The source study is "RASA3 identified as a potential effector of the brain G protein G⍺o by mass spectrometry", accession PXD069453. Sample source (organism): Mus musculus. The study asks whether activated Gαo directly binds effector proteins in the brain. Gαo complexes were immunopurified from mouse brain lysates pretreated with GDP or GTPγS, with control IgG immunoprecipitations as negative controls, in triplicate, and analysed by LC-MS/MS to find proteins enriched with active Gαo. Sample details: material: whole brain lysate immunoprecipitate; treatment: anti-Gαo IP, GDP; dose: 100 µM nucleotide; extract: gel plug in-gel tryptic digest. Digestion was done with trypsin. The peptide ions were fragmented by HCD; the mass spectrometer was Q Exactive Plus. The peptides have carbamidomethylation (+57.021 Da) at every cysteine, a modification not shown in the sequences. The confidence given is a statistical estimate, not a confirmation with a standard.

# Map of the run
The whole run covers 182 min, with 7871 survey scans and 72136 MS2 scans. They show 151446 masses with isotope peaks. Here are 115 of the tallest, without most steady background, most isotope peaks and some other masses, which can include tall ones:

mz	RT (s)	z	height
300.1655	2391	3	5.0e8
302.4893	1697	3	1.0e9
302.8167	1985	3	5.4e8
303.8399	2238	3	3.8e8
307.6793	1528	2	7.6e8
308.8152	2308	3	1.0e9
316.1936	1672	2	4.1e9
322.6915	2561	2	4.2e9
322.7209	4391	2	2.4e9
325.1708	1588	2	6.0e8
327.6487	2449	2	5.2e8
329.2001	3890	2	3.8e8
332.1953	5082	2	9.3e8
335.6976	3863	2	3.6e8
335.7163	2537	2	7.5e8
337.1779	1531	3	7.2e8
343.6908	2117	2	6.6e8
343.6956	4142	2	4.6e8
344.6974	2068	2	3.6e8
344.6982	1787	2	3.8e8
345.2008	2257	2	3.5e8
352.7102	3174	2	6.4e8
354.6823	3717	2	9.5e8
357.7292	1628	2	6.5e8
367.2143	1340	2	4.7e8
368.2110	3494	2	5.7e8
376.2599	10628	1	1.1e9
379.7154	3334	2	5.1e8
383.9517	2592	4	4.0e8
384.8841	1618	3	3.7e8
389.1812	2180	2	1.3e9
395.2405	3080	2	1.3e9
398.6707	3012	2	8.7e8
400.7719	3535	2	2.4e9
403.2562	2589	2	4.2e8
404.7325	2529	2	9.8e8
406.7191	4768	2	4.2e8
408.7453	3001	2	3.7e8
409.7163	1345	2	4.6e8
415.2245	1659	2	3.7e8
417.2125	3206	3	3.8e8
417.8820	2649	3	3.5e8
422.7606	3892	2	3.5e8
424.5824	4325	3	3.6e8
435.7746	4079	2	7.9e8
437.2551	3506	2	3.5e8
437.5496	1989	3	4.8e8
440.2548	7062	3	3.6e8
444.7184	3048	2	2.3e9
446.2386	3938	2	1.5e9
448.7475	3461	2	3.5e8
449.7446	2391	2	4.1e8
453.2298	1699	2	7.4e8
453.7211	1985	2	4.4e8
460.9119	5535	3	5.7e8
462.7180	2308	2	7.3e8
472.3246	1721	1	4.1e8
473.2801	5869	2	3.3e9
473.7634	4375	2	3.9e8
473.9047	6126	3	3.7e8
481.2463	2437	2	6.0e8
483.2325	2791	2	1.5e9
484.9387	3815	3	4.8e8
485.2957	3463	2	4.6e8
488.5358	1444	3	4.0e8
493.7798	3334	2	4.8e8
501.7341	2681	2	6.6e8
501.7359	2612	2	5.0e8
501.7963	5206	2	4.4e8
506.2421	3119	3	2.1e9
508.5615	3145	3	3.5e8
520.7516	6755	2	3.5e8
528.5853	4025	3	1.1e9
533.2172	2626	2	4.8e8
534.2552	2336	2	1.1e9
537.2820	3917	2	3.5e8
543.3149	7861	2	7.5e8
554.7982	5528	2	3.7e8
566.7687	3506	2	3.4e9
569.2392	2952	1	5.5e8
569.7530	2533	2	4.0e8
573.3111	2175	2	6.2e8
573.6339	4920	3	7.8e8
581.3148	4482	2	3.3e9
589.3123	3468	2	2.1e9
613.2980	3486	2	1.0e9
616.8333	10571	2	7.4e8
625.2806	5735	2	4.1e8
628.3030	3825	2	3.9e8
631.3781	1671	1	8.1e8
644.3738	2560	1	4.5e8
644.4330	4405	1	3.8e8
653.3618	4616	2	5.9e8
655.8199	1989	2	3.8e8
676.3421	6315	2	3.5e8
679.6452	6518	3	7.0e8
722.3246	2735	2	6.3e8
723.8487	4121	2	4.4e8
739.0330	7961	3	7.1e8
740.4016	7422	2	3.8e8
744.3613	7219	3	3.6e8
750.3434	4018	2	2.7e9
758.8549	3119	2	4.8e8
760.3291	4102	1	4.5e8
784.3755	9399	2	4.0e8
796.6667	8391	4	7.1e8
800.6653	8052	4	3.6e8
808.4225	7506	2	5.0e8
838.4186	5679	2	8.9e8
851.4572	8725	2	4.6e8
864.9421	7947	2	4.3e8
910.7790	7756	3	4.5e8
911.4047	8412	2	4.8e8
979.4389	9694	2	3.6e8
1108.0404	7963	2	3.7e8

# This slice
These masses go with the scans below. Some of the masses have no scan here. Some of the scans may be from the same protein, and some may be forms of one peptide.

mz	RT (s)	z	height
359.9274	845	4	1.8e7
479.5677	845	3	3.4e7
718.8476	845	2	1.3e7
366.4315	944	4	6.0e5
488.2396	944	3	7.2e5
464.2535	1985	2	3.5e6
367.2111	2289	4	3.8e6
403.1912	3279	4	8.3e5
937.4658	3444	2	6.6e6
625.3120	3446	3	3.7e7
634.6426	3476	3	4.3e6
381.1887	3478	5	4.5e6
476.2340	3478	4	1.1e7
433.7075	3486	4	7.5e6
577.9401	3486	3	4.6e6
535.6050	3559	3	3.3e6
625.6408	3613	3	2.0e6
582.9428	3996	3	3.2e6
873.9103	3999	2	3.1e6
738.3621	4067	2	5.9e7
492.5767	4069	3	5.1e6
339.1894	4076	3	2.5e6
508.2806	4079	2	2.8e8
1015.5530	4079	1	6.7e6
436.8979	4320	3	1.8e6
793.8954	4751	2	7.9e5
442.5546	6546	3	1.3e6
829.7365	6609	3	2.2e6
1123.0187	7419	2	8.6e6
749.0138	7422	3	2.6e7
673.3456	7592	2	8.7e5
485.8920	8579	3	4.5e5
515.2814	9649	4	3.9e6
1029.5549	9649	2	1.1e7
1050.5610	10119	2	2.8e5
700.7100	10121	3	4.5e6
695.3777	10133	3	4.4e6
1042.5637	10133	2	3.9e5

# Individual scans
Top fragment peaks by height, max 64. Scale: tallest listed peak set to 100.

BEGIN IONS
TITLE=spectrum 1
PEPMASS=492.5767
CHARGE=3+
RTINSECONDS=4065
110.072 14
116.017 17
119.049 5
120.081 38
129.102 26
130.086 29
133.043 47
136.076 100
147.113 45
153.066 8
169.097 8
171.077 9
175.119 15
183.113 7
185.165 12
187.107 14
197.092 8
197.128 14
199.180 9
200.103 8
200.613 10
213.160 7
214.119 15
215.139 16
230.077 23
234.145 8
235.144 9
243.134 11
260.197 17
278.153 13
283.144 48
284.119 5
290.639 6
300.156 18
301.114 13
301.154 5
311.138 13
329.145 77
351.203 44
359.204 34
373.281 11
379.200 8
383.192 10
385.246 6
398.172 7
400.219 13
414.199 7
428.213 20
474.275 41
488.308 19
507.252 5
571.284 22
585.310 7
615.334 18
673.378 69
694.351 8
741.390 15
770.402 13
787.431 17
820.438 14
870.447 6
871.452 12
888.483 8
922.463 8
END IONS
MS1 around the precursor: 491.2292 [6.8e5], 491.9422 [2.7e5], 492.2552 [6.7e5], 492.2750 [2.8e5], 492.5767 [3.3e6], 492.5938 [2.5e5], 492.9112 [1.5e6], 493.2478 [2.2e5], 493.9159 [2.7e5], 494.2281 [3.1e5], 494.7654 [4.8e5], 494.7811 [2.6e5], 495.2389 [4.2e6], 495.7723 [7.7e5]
Best candidate: VNDVCTNGQDLIK
Confidence: secure
Ion assignments: b3 (329.15); immonium C(cam) (133.04); y1 (147.11); y1-NH3 (130.09); y1-H2O (129.10); b4 (428.21); y4 (488.31); y2 (260.20); y7 (787.43); b2 (214.12); y7-NH3 (770.40); b3-H2O (311.14); a4 (400.22); int GQD (301.11); y8-NH3 (871.45); y3 (373.28); y8 (888.48); b2-NH3 (197.09); int GQDL (414.20); a3 (301.15)

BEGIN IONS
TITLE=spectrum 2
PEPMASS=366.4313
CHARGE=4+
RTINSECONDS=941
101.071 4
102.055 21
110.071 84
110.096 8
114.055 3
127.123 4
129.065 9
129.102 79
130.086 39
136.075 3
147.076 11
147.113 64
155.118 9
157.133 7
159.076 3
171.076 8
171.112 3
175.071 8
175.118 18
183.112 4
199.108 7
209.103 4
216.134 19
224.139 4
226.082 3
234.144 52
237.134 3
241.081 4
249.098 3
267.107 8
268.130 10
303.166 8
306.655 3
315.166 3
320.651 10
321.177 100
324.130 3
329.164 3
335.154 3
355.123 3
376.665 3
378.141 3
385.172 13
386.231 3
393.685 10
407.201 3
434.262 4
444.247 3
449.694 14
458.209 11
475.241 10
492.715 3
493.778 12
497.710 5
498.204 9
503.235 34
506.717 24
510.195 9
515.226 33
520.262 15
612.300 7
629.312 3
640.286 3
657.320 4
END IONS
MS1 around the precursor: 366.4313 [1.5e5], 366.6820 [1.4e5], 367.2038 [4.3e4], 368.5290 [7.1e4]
Best candidate: (+26)-KNNHHEENISSK
Confidence: probable
Ion assignments: y3 (321.18); immonium H (110.07); y1-H2O (129.10); y1 (147.11); y2 (234.14); y1-NH3 (130.09); b4-NH3 (503.24); b8^2 (515.23); b8-NH3^2 (506.72); immonium E (102.06); y2-H2O (216.13); b4 (520.26); b7-NH3^2 (449.69); b6-NH3^2 (385.17); b7^2 (458.21); int SS-CO (147.08); b6^2 (393.69); b5-NH3^2 (320.65); int HEEN (510.20); b1 (155.12); int HE (267.11); y3-H2O (303.17); int SS (175.07); b5 (657.32); a1 (127.12); y4 (434.26); int HE-H2O (249.10); int NIS (315.17); b5^2 (329.16)

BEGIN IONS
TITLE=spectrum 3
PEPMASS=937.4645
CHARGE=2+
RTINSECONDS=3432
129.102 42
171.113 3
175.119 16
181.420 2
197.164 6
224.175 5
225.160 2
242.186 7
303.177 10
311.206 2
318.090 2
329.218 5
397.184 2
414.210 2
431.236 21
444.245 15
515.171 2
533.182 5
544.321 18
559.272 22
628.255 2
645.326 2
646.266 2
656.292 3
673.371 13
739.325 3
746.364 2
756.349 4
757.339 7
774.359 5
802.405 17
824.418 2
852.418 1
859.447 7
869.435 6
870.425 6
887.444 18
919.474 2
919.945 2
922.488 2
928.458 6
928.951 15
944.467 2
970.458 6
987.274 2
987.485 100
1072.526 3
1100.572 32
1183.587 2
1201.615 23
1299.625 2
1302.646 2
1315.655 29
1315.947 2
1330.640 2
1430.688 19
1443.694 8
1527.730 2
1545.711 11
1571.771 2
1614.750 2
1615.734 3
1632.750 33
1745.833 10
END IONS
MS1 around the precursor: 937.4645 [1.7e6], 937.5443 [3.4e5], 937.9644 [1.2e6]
Best candidate: KLSDDNTIGQEEIQQR
Confidence: secure
Ion assignments: y8 (987.49); y14 (1632.75); y9 (1100.57); y11 (1315.66); y10 (1201.62); b5 (559.27); y3 (431.24); y12 (1430.69); y4 (544.32); b8 (887.44); y6 (802.41); y1 (175.12); precursor-NH3^2 (928.95); b4 (444.25); y13 (1545.71); y15 (1745.83); y2 (303.18); b13 (1443.69); b2 (242.19); b7-NH3 (757.34); a8 (859.45); b8-H2O (869.44); precursor-H2O^2 (928.46); b8-NH3 (870.43); y8-NH3 (970.46); b7 (774.36); b3 (329.22); b2-H2O (224.18); b7-H2O (756.35); int IG (171.11); b6-NH3 (656.29); b10 (1072.53); b9 (944.47); b3-H2O (311.21); a7 (746.36); y3-NH3 (414.21); b2-NH3 (225.16); int SDD (318.09)

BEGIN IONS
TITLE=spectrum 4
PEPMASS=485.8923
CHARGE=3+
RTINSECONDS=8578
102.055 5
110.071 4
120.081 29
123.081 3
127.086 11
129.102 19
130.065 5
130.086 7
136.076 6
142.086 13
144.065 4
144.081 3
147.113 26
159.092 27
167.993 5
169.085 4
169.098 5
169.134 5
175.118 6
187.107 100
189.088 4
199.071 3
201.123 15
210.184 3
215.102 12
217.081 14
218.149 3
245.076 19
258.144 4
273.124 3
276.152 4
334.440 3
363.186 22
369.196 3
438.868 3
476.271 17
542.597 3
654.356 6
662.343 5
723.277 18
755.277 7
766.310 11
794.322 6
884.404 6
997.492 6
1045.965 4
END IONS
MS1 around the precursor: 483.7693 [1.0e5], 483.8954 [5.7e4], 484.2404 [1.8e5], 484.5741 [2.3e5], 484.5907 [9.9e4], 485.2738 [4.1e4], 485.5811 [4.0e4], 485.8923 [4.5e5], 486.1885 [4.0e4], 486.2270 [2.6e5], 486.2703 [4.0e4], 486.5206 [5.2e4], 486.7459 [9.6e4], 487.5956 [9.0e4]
Best candidate: DVDEIEAWISEK with a sodium ion in place of a proton (+21.982 Da); the site is not settled
Confidence: probable
Ion assignments: a2 (187.11); immonium W (159.09); y1 (147.11); y3 (363.19); y1-H2O (129.10); int DE (245.08); b6 (723.28); y4 (476.27); int IS (201.12); int SE (217.08); b2 (215.10); y1-NH3 (130.09); y8 (997.49); y7 (884.40); b7 (794.32); y5 (662.34); immonium E (102.06); y2-H2O (258.14); int SE-CO (189.09); y2 (276.15); int SE-H2O (199.07)

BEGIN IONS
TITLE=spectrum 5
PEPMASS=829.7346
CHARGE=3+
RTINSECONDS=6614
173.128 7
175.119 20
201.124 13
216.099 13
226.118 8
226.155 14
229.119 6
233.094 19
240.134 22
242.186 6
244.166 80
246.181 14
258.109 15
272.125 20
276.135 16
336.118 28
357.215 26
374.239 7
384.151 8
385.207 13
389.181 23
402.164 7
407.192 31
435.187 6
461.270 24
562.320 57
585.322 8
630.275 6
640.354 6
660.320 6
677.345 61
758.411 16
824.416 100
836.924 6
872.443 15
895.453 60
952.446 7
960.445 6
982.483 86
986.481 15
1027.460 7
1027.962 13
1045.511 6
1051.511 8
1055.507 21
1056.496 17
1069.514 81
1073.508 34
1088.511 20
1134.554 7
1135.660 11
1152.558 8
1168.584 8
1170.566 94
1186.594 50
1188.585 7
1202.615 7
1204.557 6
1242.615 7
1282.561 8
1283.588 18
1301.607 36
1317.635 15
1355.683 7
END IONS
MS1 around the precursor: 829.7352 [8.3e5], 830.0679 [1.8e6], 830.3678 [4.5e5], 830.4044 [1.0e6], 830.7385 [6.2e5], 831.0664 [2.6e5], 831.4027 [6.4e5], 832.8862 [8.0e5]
Best candidate: LKDLN(deam)SQADSLMTSSAFDTSQVK
Confidence: probable
Other contenders: LKDLNSQ(deam)ADSLMTSSAFDTSQVK - outside chance
Positional isomers that this scan does not fully resolve.
Ion assignments (best match): y7 (824.42); y11 (1170.57); y9 (982.48); y10 (1069.51); y6 (677.35); y8 (895.45); y5 (562.32); b11 (1186.59); y12 (1301.61); b10 (1073.51); b3 (357.22); y4 (461.27); b10-H2O (1055.51); int MT (233.09); y12-H2O (1283.59); b12 (1317.64); b9 (986.48); y2 (246.18); int SQ (216.10); int SL (201.12); y11-H2O (1152.56); y10-H2O (1051.51); b5 (585.32); b11-H2O (1168.58); int N(deam)SQA (402.16); y3 (374.24); int SL-CO (173.13); int AFDT (435.19); a10 (1045.51); int DL (229.12); y6-NH3 (660.32); b2 (242.19)

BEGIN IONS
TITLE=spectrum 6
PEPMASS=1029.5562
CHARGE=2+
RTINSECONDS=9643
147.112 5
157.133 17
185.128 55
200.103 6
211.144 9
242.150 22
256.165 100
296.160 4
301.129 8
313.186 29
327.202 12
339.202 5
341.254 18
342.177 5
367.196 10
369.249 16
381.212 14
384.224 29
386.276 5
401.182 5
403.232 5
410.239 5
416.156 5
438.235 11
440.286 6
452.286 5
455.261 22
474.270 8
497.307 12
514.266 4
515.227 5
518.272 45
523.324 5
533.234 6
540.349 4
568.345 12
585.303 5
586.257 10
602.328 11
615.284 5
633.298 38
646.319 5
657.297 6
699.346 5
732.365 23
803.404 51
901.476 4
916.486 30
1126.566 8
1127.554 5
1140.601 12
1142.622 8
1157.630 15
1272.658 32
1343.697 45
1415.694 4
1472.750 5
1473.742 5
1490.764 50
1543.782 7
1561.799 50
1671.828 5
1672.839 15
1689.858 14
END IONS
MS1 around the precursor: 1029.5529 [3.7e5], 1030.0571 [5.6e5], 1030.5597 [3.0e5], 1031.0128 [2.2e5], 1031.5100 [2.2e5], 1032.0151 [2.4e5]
Best candidate: IAALQAFADQLIAVDHYAK
Confidence: secure
Ion assignments: b3 (256.17); b2 (185.13); y7 (803.40); y14 (1561.80); y13 (1490.76); y12 (1343.70); y4 (518.27); y5 (633.30); y11 (1272.66); y8 (916.49); int AALQ (384.22); int ALQ (313.19); y6 (732.37); int LQ (242.15); a4 (341.25); a2 (157.13); b4 (369.25); y10 (1157.63); y15-NH3 (1672.84); y3 (381.21); y15 (1689.86); b5 (497.31); y10-NH3 (1140.60); b6 (568.35); b11 (1142.62); int HY (301.13); y14-H2O (1543.78); int QA (200.10); int DHY (416.16); y13-NH3 (1473.74); y13-H2O (1472.75); int VDHY (515.23); y1 (147.11); y5-H2O (615.28); b9 (901.48); a6 (540.35)

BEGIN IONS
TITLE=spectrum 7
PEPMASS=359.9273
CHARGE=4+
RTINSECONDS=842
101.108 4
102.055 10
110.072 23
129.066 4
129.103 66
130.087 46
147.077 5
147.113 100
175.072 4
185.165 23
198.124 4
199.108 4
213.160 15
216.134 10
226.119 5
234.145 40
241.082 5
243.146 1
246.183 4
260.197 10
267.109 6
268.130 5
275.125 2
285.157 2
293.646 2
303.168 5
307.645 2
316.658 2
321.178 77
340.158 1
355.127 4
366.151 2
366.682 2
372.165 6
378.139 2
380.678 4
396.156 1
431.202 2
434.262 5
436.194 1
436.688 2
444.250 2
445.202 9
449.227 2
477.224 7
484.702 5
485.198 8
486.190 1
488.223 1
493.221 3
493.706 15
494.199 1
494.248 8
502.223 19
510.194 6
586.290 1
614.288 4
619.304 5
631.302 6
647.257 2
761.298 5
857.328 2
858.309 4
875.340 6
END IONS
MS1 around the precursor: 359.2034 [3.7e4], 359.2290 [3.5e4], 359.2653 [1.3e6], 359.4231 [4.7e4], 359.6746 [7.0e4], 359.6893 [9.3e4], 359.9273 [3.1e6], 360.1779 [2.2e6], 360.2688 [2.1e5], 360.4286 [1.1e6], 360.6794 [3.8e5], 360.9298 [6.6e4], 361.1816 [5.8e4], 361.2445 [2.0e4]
Against scan 2, the neutral mass is about 26.02 Da lighter. The peaks in common include scan 2's y1, y2, y3 and y4. Moved by the same mass, divided by the ion's charge: scan 2's b4 to 494.25, b5 to 631.30, b6^2 to 380.68, b7^2 to 445.20, b8^2 to 502.22.
Best candidate: KNNHHEENISSK
Confidence: secure
Ion assignments: y1 (147.11); y3 (321.18); y1-H2O (129.10); y1-NH3 (130.09); y2 (234.15); immonium H (110.07); b8^2 (502.22); b8-NH3^2 (493.71); y2-H2O (216.13); immonium E (102.06); b7^2 (445.20); b4 (494.25); b4-NH3 (477.22); int HEEN (510.19); b5 (631.30); b6-NH3^2 (372.17); int HE (267.11); y3-H2O (303.17); int SS-CO (147.08); y4 (434.26); b2-NH3 (226.12); int SS (175.07); b6^2 (380.68); a1 (101.11); b8-H2O^2 (493.22); b5-NH3^2 (307.65); int NNH (366.15); int HH (275.13); b7-NH3^2 (436.69); b3-NH3 (340.16); b7-H2O^2 (436.19); b2 (243.15)

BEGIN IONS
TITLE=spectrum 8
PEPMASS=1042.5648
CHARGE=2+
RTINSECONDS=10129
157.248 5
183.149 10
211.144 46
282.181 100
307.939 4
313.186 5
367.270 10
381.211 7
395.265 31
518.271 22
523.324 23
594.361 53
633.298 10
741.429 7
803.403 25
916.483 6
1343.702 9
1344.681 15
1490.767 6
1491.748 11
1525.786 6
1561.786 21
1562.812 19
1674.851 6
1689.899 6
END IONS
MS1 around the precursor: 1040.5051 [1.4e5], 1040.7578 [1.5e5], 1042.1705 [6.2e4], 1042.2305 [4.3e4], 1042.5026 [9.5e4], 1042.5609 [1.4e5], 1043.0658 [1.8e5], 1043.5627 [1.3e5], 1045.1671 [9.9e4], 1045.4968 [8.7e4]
Compared with scan 6, this peptide measures about 26.02 Da heavier. The peaks in common include scan 6's y3, y4, y5, y7, y8, y12, y13 and y14. Shifted by that mass: scan 6's b2 to 211.14, b3 to 282.18, b4 to 395.27, b5 to 523.32, b6 to 594.36.
Best candidate: (+26)-IAALQAFADQLIAVDHYAK
Confidence: probable
Ion assignments: b3 (282.18); b6 (594.36); b2 (211.14); b4 (395.27); y7 (803.40); b5 (523.32); y4 (518.27); y14 (1561.79); a2 (183.15); a4 (367.27); y5 (633.30); y12 (1343.70); y3 (381.21); b7 (741.43); y8 (916.48); y13 (1490.77); int ALQ (313.19)

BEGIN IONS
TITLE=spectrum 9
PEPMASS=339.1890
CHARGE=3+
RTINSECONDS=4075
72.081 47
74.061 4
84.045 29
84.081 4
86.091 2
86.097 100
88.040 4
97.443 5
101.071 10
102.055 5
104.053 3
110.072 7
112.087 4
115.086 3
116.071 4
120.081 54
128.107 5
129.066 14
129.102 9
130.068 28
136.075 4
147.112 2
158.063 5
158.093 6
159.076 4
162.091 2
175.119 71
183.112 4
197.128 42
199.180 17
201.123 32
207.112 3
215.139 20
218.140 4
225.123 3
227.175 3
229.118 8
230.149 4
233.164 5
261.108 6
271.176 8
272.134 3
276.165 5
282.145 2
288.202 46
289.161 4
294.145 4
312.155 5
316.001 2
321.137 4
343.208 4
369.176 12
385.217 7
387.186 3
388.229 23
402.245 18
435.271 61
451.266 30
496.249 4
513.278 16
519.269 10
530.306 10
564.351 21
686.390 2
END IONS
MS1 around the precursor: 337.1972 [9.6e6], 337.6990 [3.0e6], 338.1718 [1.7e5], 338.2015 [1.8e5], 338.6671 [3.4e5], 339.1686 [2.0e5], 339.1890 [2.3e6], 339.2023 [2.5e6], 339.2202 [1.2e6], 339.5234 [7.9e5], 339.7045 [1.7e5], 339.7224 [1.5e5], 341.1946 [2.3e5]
Best candidate: DLTGVQNLR
Confidence: secure
Ion assignments: immonium L/I (86.10); y1 (175.12); immonium V (72.08); y2 (288.20); int LT-H2O (197.13); a2 (201.12); immonium Q-NH3 (84.05); int LT (215.14); y3 (402.25); y4-NH3 (513.28); b4-H2O (369.18); y4 (530.31); immonium Q (101.07); y2-NH3 (271.18); b2 (229.12); y3-NH3 (385.22); y1-NH3 (158.09); b3-H2O (312.16); a1 (88.04); int TG (159.08); immonium R-NH3 (112.09); immonium T (74.06); b4 (387.19); y6 (686.39)

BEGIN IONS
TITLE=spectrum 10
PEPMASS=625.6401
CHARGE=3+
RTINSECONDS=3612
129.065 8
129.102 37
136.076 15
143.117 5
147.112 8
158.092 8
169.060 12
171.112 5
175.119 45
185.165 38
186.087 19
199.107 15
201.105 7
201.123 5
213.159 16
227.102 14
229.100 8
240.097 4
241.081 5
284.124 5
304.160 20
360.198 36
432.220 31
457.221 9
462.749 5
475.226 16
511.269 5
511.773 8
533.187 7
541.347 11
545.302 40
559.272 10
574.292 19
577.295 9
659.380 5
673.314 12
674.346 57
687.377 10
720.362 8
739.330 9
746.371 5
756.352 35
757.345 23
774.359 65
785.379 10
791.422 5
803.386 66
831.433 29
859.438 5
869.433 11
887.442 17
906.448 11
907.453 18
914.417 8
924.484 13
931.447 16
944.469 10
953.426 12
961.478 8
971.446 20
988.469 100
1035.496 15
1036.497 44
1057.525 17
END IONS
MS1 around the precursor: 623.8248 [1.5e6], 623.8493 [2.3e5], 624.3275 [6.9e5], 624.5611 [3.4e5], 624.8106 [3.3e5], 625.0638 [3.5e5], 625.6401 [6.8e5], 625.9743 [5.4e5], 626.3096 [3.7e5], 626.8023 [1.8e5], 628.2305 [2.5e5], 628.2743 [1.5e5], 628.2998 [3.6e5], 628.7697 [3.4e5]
Relative to scan 3, this peptide measures about 0.98 Da heavier. Recurring here: scan 3's b5, b7, b8, b9 and y1. Moved by the same mass: scan 3's y2 to 304.16, y3 to 432.22, y4 to 545.30, y6 to 803.39, y8 to 988.47.
Best candidate: KLSDDNTIGQEEIQQ(deam)R
Confidence: probable
Ion assignments: y8 (988.47); y6 (803.39); b7 (774.36); y5 (674.35); y1 (175.12); y4 (545.30); b7-H2O (756.35); y3 (432.22); y2 (304.16); y8-NH3 (971.45); int GQ (186.09); b8 (887.44); y7 (931.45); b6 (673.31); b8-H2O (869.43); y6-H2O (785.38); b5 (559.27); b9 (944.47); y7-H2O^2 (457.22); y1-NH3 (158.09); y7-NH3 (914.42); int IG (171.11); a7 (746.37); int LS (201.12); int IG-CO (143.12)

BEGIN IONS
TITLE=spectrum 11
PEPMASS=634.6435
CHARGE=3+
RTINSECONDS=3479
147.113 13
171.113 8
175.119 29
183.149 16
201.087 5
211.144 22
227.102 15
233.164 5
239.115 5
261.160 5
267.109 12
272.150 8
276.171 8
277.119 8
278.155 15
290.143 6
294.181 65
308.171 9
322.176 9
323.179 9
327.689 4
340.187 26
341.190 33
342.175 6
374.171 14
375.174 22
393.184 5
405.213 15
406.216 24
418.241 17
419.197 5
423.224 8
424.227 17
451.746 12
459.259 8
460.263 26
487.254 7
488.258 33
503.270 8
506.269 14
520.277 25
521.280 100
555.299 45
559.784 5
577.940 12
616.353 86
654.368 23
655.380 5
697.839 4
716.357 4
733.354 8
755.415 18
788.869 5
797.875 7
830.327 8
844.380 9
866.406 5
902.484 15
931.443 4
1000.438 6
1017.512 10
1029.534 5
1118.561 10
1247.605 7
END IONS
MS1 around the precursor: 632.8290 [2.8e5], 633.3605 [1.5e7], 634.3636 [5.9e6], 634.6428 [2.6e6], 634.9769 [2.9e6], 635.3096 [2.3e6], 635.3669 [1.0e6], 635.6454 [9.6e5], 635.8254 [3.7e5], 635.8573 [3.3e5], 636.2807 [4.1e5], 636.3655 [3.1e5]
Best candidate: (ac)-KHEAFETDFTVHKDR
Confidence: probable
Ion assignments: y4 (555.30); y1 (175.12); y5 (654.37); y6 (755.42); y3 (418.24); y4^2 (278.16); y7 (902.48); y7^2 (451.75); y14^3 (577.94); y9 (1118.56); y8 (1017.51); b2 (308.17); y12^2 (733.35); b1 (171.11); y10 (1247.61); y13^2 (797.88); b8 (1000.44); y2 (290.14); y9^2 (559.78); y14^2 (866.41); y13-H2O^2 (788.87); y11^2 (697.84); y5^2 (327.69)

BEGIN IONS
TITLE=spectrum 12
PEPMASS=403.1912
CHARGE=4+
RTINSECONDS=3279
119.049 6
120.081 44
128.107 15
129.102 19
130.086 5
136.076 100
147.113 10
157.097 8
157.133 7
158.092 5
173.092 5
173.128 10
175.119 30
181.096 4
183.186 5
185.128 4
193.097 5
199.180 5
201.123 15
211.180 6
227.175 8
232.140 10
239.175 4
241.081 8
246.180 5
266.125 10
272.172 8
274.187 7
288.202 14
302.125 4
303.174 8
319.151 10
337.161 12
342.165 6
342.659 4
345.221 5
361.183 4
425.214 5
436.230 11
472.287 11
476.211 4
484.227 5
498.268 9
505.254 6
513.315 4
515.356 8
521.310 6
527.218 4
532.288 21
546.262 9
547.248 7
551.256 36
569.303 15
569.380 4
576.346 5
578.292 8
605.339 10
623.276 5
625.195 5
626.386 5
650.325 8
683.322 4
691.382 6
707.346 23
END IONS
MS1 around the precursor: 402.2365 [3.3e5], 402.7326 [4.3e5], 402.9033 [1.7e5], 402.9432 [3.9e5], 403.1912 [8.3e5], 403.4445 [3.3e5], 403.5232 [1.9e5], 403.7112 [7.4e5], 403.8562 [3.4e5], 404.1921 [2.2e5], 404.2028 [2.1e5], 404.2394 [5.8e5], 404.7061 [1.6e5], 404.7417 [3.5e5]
Best candidate: HQAFEAELHANADR at M+1
Confidence: favoured
Other contenders: HQAFEAELHAN(deam)ADR - outside chance
The 1 Da shift has two readings: isotope or deamidation.
Ion assignments (best match): immonium F (120.08); y1 (175.12); b3 (337.16); int LHAN (436.23); b3-H2O (319.15); b2 (266.13); y5 (546.26); y6^2 (342.17); b4 (484.23); y1-NH3 (158.09); y3^2 (181.10); b6^2 (342.66); y6 (683.32); y3 (361.18); int QAFE (476.21)

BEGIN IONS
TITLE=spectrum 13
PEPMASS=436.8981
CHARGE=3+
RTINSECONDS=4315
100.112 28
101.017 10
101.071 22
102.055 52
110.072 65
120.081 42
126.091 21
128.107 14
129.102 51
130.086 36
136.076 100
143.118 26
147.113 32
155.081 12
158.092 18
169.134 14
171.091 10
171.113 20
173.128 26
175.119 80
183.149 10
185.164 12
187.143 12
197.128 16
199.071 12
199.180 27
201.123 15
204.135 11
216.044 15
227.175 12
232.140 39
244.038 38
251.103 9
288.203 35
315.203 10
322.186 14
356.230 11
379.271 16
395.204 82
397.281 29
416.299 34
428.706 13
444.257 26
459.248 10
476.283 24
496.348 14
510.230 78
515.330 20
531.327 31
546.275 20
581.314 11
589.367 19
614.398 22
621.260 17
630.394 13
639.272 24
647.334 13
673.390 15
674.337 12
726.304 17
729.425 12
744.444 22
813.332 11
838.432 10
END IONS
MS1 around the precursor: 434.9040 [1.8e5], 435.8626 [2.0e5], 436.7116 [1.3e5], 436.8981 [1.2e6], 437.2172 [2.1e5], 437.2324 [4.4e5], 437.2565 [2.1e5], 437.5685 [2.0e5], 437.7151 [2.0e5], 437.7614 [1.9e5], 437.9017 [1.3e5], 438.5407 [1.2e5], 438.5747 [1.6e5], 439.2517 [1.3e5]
Best candidate: (ac)-KLLVSSEDYGR
Confidence: favoured
Ion assignments: immonium Y (136.08); y3 (395.20); y1 (175.12); y4 (510.23); immonium E (102.06); y2 (232.14); b3 (397.28); a1 (143.12); y5 (639.27); b1 (171.11); y1-NH3 (158.09); y6 (726.30); y5-H2O (621.26); b3-H2O (379.27); b4 (496.35); y7 (813.33)

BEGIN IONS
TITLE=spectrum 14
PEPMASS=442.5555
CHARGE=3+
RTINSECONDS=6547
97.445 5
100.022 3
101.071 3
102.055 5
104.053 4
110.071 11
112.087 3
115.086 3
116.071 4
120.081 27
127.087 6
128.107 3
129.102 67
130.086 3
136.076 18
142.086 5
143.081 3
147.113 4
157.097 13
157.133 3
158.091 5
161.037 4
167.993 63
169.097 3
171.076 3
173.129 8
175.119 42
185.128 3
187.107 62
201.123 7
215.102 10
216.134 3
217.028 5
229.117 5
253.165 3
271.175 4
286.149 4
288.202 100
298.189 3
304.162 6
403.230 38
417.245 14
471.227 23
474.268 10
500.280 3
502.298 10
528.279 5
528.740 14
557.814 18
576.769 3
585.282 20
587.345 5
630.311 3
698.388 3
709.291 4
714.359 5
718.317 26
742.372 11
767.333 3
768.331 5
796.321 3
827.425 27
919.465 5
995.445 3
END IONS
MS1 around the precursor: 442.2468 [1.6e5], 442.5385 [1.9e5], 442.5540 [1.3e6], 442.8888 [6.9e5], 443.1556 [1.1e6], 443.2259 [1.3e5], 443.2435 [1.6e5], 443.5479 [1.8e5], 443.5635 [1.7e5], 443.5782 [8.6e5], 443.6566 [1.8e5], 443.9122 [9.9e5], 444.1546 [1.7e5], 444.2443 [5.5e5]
Best candidate: GVIDMGNSLIER with a sodium ion in place of a proton (+21.982 Da) (unlocalised)
Confidence: probable
Ion assignments: a2 (129.10); y1 (175.12); y10^2 (585.28); y9^2 (528.74); y3 (417.25); b2 (157.10); y2 (304.16); immonium E (102.06); y1-NH3 (158.09); y8 (919.47); a8 (768.33); y2-H2O (286.15); immonium M (104.05); b7 (709.29); immonium R-NH3 (112.09); b8 (796.32); y10-NH3^2 (576.77)

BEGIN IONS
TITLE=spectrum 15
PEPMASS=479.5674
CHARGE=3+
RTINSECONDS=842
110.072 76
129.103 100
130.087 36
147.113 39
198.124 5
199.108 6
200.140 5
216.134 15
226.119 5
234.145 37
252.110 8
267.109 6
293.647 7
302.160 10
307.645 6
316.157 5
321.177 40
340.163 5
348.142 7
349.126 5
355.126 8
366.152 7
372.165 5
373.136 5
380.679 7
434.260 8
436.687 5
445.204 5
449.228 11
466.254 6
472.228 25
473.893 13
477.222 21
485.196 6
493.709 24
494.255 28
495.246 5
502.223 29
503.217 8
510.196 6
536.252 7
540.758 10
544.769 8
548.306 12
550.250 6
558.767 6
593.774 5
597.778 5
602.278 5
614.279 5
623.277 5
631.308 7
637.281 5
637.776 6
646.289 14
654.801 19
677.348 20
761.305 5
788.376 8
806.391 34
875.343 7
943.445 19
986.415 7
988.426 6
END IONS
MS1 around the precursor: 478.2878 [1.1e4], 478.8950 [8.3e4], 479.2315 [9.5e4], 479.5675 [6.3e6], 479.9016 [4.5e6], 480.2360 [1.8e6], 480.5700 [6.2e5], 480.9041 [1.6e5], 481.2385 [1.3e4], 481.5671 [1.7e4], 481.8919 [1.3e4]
Same neutral mass as scan 7, at another charge and at about the same time. The peaks in common include that scan's b5, b6^2, b7^2, b8^2, y1, y2, y3 and y4.
Best candidate: KNNHHEENISSK
Confidence: secure
Ion assignments: y1-H2O (129.10); immonium H (110.07); y3 (321.18); y1 (147.11); y2 (234.15); y1-NH3 (130.09); y7 (806.39); b8^2 (502.22); y8^2 (472.23); b8-NH3^2 (493.71); b4-NH3 (477.22); y6 (677.35); y11^2 (654.80); y8 (943.45); y2-H2O (216.13); y11-NH3^2 (646.29); precursor-NH3^3 (473.89); y5 (548.31); y9^2 (540.76); int NH (252.11); y4 (434.26); int EEN-H2O (355.13); y7-H2O (788.38); int NNH (366.15); b6^2 (380.68); b5 (631.31); b8-NH3 (986.42); b9-NH3^2 (550.25); int HEEN (510.20); b5-NH3^2 (307.65); int HE (267.11); b9^2 (558.77); b7^2 (445.20); b7-NH3^2 (436.69); b6-NH3^2 (372.17); y10^2 (597.78); b2-NH3 (226.12); b5-NH3 (614.28); b10^2 (602.28); int EEN (373.14); b3-NH3 (340.16); b11-NH3^2 (637.28); b5^2 (316.16)

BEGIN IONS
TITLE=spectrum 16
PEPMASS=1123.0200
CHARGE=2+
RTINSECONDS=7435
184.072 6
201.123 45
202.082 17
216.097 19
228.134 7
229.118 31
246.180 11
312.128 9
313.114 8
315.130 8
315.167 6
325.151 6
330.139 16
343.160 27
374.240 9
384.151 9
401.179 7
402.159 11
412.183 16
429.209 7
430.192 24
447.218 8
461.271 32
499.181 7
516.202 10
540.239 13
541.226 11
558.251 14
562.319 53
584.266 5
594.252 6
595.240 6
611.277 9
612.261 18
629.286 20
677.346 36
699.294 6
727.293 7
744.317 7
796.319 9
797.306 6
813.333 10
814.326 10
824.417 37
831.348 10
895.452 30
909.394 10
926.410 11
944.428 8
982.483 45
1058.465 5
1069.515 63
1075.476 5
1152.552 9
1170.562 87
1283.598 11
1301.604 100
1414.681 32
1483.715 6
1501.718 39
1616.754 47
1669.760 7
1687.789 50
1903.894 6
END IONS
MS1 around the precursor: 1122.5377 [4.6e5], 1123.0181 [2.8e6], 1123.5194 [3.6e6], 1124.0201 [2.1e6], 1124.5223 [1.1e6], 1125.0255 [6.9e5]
Against scan 5, the neutral mass is about 242.16 Da lighter. Shared peaks include scan 5's y5, y6, y7, y8, y9, y10, y11 and y12. Shifted by that mass: scan 5's b5 to 343.16 (b3 here), b9 to 744.32 (b7 here), b10 to 831.35 (b8 here), b11 to 944.43 (b9 here), b12 to 1075.48 (b10 here).
Best candidate: DLNSQADSLMTSSAFDTSQVK
Confidence: secure
Ion assignments: y12 (1301.60); y11 (1170.56); y10 (1069.52); y5 (562.32); y16 (1687.79); y15 (1616.75); a2 (201.12); y9 (982.48); y14 (1501.72); y7 (824.42); y6 (677.35); y4 (461.27); y13 (1414.68); b2 (229.12); y8 (895.45); b3 (343.16); b4 (430.19); b6 (629.29); int SQ (216.10); b6-NH3 (612.26); int NS (202.08); b4-H2O (412.18); int NSQ (330.14); b5 (558.25); b5-H2O (540.24); y2 (246.18); int SQAD (402.16); b5-NH3 (541.23); y12-H2O (1283.60); b8-H2O (813.33); b8 (831.35); b8-NH3 (814.33); y11-H2O (1152.55); int NSQ-H2O (312.13); y3 (374.24); b6-H2O (611.28); b9 (944.43); int QAD (315.13); b7 (744.32); b7-NH3 (727.29); y16-H2O (1669.76); int LN (228.13); int NSQA (401.18); b3-H2O (325.15); int NS-H2O (184.07); y14-H2O (1483.72); a3 (315.17); b10 (1075.48)

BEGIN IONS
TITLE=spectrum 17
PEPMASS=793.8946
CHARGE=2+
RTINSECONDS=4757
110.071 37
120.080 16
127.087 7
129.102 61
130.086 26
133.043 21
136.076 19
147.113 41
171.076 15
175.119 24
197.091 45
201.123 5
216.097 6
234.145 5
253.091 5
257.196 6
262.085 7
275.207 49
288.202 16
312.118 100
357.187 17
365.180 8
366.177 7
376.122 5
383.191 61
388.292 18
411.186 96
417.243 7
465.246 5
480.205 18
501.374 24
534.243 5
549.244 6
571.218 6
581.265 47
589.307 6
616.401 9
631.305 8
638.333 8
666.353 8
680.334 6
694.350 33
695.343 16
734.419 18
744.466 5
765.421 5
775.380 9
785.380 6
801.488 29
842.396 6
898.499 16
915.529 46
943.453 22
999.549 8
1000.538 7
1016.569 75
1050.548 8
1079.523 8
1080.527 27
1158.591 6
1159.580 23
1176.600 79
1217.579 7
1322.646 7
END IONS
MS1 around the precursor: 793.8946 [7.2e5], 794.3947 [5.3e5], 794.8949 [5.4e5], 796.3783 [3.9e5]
Best candidate: VN(-nh3)DVCTNGQDLIKK
Confidence: favoured
Ion assignments: b3 (312.12); b4 (411.19); y10 (1176.60); y9 (1016.57); a4 (383.19); y1-H2O (129.10); y2 (275.21); y8 (915.53); b2 (197.09); y1 (147.11); y7 (801.49); y1-NH3 (130.09); y4 (501.37); y10-NH3 (1159.58); immonium C(cam) (133.04); y3 (388.29); y8-NH3 (898.50); y5 (616.40); y9-NH3 (999.55); y11^2 (638.33); int CT (262.09); y2-H2O (257.20); y10-H2O (1158.59); b5 (571.22); precursor-NH3^2 (785.38); int TN (216.10); y6 (744.47)

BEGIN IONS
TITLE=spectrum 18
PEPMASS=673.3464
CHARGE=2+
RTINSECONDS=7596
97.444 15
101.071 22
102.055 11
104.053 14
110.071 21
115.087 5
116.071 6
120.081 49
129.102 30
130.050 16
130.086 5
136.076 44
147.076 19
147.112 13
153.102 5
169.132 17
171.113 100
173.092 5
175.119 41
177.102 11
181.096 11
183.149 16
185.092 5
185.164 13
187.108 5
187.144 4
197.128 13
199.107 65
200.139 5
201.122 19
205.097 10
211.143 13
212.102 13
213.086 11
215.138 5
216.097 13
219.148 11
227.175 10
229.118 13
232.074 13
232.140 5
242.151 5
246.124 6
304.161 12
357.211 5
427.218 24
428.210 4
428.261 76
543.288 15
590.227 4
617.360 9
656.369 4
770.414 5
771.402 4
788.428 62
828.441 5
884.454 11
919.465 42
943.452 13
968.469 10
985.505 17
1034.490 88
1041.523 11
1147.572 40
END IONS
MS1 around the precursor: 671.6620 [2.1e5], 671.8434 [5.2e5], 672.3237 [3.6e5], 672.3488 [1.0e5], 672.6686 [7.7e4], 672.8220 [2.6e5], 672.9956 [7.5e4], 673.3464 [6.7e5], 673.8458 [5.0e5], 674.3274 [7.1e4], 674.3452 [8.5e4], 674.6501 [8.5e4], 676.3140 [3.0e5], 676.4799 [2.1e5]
Compared with scan 14, the neutral mass is about 20.03 Da heavier. Shared peaks include scan 14's y1, y2 and y8.
Best candidate: (ac)-GVIDMGNSLIER
Confidence: favoured
Ion assignments: a2 (171.11); y9 (1034.49); b2 (199.11); y7 (788.43); y8 (919.47); y1 (175.12); y10 (1147.57); b4 (427.22); int SL (201.12); immonium M (104.05); int ID (229.12); y2 (304.16); b2-H2O (181.10); immonium E (102.06); int LI (227.18); y5 (617.36); y7-H2O (770.41); y7-NH3 (771.40)

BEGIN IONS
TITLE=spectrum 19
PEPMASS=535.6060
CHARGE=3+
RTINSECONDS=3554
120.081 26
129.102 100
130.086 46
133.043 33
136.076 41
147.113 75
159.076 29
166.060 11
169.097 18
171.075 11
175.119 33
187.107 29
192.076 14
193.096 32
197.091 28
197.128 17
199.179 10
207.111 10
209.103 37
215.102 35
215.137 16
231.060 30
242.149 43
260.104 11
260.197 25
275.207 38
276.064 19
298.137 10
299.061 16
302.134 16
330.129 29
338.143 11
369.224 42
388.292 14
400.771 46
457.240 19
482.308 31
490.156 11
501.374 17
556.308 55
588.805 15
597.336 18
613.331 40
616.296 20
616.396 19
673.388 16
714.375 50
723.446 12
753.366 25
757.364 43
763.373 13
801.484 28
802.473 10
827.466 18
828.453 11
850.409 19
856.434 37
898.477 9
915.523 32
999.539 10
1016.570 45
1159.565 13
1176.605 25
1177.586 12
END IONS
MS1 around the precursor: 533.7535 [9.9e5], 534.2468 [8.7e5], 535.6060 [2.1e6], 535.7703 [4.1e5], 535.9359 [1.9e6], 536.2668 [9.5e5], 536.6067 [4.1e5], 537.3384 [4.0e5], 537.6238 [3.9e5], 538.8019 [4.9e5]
Best candidate: VN(deam)DVCTNGQDLIKK
Confidence: secure
Ion assignments: y1-H2O (129.10); y1 (147.11); y1-NH3 (130.09); y9 (1016.57); y2 (275.21); b2 (215.10); immonium C(cam) (133.04); y8 (915.52); b3 (330.13); a2 (187.11); y7 (801.48); b2-H2O (197.09); y13^2 (753.37); y10 (1176.61); y5 (616.40); y4 (501.37); a3 (302.13); y10^2 (588.81); y3 (388.29); y10-NH3 (1159.57); int N(deam)DVC (490.16); y9-NH3 (999.54)

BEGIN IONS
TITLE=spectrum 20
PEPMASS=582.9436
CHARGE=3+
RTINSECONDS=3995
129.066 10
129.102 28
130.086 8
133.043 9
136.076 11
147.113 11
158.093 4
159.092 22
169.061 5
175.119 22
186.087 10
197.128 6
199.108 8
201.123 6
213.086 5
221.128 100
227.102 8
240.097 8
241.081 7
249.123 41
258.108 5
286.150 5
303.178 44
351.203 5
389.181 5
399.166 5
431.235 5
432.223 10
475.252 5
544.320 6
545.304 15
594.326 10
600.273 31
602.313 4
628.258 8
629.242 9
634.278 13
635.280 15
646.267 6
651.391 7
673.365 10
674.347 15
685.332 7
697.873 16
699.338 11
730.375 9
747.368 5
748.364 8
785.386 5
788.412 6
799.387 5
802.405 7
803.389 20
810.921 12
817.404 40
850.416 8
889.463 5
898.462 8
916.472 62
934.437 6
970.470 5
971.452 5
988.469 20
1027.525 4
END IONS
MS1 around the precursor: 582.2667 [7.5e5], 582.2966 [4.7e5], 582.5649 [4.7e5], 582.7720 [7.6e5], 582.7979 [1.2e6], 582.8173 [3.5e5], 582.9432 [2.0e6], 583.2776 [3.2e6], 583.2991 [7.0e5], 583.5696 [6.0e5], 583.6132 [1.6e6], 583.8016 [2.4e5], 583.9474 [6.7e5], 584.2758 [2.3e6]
Relative to scan 10, the neutral mass is about 128.09 Da lighter. Recurring here: scan 10's y1, y3, y4, y5, y6 and y8. Shifted by that mass: scan 10's b7 to 646.27 (b6 here).
Best candidate: LSDDNTIGQEEIQ(deam)QR
Confidence: probable
Ion assignments: y2 (303.18); y1 (175.12); y6 (803.39); y8 (988.47); y5 (674.35); y4 (545.30); y3 (432.22); b6-NH3 (629.24); b6-H2O (628.26); b6 (646.27); b2 (201.12); y2-NH3 (286.15); y6-H2O (785.39); y1-NH3 (158.09)

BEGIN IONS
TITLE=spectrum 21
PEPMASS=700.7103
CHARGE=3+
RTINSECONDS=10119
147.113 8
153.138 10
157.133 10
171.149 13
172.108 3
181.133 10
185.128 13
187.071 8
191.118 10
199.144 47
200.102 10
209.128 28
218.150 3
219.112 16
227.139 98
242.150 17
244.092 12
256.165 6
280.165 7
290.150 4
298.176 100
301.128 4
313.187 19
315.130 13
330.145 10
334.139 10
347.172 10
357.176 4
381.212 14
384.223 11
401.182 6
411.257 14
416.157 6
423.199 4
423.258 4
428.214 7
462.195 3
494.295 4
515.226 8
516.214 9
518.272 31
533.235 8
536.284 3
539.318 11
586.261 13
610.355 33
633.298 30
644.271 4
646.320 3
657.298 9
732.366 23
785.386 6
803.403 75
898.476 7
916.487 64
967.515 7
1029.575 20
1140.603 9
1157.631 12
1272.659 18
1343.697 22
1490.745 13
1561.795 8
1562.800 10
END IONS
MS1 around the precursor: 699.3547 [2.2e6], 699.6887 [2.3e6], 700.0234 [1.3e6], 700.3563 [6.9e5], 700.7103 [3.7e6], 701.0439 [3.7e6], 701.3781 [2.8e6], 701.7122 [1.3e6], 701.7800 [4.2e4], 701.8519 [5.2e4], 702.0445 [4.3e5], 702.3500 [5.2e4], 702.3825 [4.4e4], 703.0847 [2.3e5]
Compared with scan 6, this peptide measures about 42.01 Da heavier. Shared peaks include that scan's y5, y6, y7, y8, y10, y11, y12 and y14. Moved by the same mass: that scan's b2 to 227.14, b3 to 298.18, b4 to 411.26, b5 to 539.32, b6 to 610.36.
Best candidate: (ac)-IAALQAFADQLIAVDHYAK
Confidence: probable
Ion assignments: b3 (298.18); b2 (227.14); y7 (803.40); y8 (916.49); a2 (199.14); b6 (610.36); y4 (518.27); y5 (633.30); b2-H2O (209.13); y6 (732.37); y12 (1343.70); y9 (1029.58); int ALQ (313.19); y11 (1272.66); int LQ (242.15); int AF (219.11); y3 (381.21); b4 (411.26); int AL (185.13); int ADQ (315.13); int DQ (244.09); y10 (1157.63); b5 (539.32); int AALQ (384.22); y14 13C (1562.80); int FAD (334.14); int AL-CO (157.13); int AF-CO (191.12); int QA (200.10); int QAF (347.17); y10-NH3 (1140.60); int AD (187.07); y14 (1561.80); y1 (147.11); int VDHY (515.23); y8-H2O (898.48); b3-H2O (280.17); int ADQL (428.21); int AAL (256.17); y7-H2O (785.39); int DHY (416.16); int AFA (290.15); int DQL (357.18); int HY (301.13); int AVDH (423.20); y2 (218.15); int FADQ (462.20); int QA-CO (172.11)

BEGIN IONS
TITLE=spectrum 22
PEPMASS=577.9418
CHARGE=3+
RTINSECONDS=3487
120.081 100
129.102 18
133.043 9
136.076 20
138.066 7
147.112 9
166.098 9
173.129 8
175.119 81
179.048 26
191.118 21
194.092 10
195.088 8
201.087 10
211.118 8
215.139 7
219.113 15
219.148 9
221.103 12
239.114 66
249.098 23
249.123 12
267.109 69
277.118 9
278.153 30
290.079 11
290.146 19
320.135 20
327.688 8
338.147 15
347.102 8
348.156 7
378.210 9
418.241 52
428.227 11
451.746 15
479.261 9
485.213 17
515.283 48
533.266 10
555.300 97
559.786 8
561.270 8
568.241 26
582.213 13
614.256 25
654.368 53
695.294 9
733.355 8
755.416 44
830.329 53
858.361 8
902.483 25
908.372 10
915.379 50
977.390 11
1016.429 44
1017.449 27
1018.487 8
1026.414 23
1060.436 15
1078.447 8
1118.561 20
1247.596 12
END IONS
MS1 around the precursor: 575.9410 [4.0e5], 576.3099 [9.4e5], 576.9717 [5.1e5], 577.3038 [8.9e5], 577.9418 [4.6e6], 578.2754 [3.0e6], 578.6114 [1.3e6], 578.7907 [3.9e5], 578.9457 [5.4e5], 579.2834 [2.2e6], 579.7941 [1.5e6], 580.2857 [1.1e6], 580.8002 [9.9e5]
Against scan 11, the neutral mass is about 170.11 Da lighter. Recurring here: that scan's y5^2, y6, y7, y7^2, y9, y9^2, y10 and y12^2. Shifted by that mass: that scan's b8 to 830.33 (b7 here).
Best candidate: HEAFETDFTVHKDR
Confidence: secure
Ion assignments: immonium F (120.08); y4 (555.30); y1 (175.12); b2 (267.11); a2 (239.11); b7 (830.33); y5 (654.37); y3 (418.24); y6 (755.42); y4^2 (278.15); b5 (614.26); y7 (902.48); b2-H2O (249.10); int AF-CO (191.12); b3-H2O (320.14); y9 (1118.56); y2 (290.15); b4 (485.21); b3 (338.15); y7^2 (451.75); b9-H2O (1060.44); int AF (219.11); y10 (1247.60); int FT (249.12); b8 (977.39); int EA (201.09); int FE (277.12); y6^2 (378.21); y9^2 (559.79); y12^2 (733.36); y5^2 (327.69); b9 (1078.45); int EAF (348.16)

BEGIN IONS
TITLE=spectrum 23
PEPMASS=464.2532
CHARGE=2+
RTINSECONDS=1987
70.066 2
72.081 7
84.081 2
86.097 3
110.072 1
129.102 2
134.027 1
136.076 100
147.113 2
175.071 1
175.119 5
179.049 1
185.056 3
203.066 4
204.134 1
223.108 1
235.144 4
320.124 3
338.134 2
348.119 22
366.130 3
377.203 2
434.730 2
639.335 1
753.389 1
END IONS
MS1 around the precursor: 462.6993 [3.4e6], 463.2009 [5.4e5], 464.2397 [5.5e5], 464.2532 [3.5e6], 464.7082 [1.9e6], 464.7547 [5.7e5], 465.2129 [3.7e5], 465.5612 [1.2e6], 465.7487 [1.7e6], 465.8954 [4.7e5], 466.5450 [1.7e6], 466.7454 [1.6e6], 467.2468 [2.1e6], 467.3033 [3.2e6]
Best candidate: unidentified

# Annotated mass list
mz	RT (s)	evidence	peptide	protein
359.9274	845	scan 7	KNNHHEENISSK	Sptan1
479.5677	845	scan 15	KNNHHEENISSK	Sptan1
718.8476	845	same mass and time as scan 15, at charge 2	KNNHHEENISSK	Sptan1
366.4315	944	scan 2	(+26)-KNNHHEENISSK	Sptan1
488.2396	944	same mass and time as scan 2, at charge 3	(+26)-KNNHHEENISSK	Sptan1
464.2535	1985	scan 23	not assigned	-
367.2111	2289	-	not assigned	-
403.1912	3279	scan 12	HQAFEAELHANADR at M+1 (uncertain)	Sptan1
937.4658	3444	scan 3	KLSDDNTIGQEEIQQR	Sptan1
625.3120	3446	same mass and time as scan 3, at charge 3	KLSDDNTIGQEEIQQR	Sptan1
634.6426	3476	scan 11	(ac)-KHEAFETDFTVHKDR	Sptan1
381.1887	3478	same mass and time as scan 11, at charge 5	(ac)-KHEAFETDFTVHKDR	Sptan1
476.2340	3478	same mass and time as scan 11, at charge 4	(ac)-KHEAFETDFTVHKDR	Sptan1
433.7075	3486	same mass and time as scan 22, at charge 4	HEAFETDFTVHKDR	Sptan1
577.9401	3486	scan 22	HEAFETDFTVHKDR	Sptan1
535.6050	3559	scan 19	VN(deam)DVCTNGQDLIKK	Sptan1
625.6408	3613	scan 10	KLSDDNTIGQEEIQQ(deam)R	Sptan1
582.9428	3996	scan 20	LSDDNTIGQEEIQ(deam)QR	Sptan1
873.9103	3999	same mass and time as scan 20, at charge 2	LSDDNTIGQEEIQ(deam)QR	Sptan1
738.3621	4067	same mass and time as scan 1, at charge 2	VNDVCTNGQDLIK	Sptan1
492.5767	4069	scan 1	VNDVCTNGQDLIK	Sptan1
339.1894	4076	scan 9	DLTGVQNLR	Sptan1
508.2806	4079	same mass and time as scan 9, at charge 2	DLTGVQNLR	Sptan1
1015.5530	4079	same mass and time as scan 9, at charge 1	DLTGVQNLR	Sptan1
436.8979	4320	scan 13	(ac)-KLLVSSEDYGR (uncertain)	Sptan1, if the peptide is right
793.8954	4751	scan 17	VN(-nh3)DVCTNGQDLIKK (uncertain)	Sptan1, if the peptide is right
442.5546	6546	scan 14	GVIDMGNSLIER, carrying a sodium ion in place of a proton (+21.982 Da) at an undetermined site	Sptan1
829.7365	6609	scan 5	LKDLN(deam)SQADSLMTSSAFDTSQVK (site uncertain)	Sptan1
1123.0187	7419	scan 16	DLNSQADSLMTSSAFDTSQVK	Sptan1
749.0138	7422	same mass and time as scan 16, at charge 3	DLNSQADSLMTSSAFDTSQVK	Sptan1
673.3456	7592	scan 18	(ac)-GVIDMGNSLIER (uncertain)	Sptan1, if the peptide is right
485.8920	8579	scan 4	DVDEIEAWISEK + a sodium ion in place of a proton (+21.982 Da) (site open)	Sptan1
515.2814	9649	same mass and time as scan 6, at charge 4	IAALQAFADQLIAVDHYAK	Sptan1
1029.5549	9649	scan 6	IAALQAFADQLIAVDHYAK	Sptan1
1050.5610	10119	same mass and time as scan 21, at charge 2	(ac)-IAALQAFADQLIAVDHYAK	Sptan1
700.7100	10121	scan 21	(ac)-IAALQAFADQLIAVDHYAK	Sptan1
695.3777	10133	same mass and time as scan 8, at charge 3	(+26)-IAALQAFADQLIAVDHYAK	Sptan1
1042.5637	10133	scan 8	(+26)-IAALQAFADQLIAVDHYAK	Sptan1

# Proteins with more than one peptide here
- Scans 1, 2, 3, 4, 5, 6, 7, 8, 9, 10, 11, 12, 14, 15, 16, 19, 20, 21 and 22: 14 peptides of Spectrin alpha chain, non-erythrocytic 1 (Sptan1, P16546). These scans cover residues 1501-1519, 1559-1570, 1592-1605, 1608-1619, 1714-1736, 1795-1803, 1829-1844 and 1911-1950 of its 2472 residues. Scans 13, 17 and 18 may belong here too.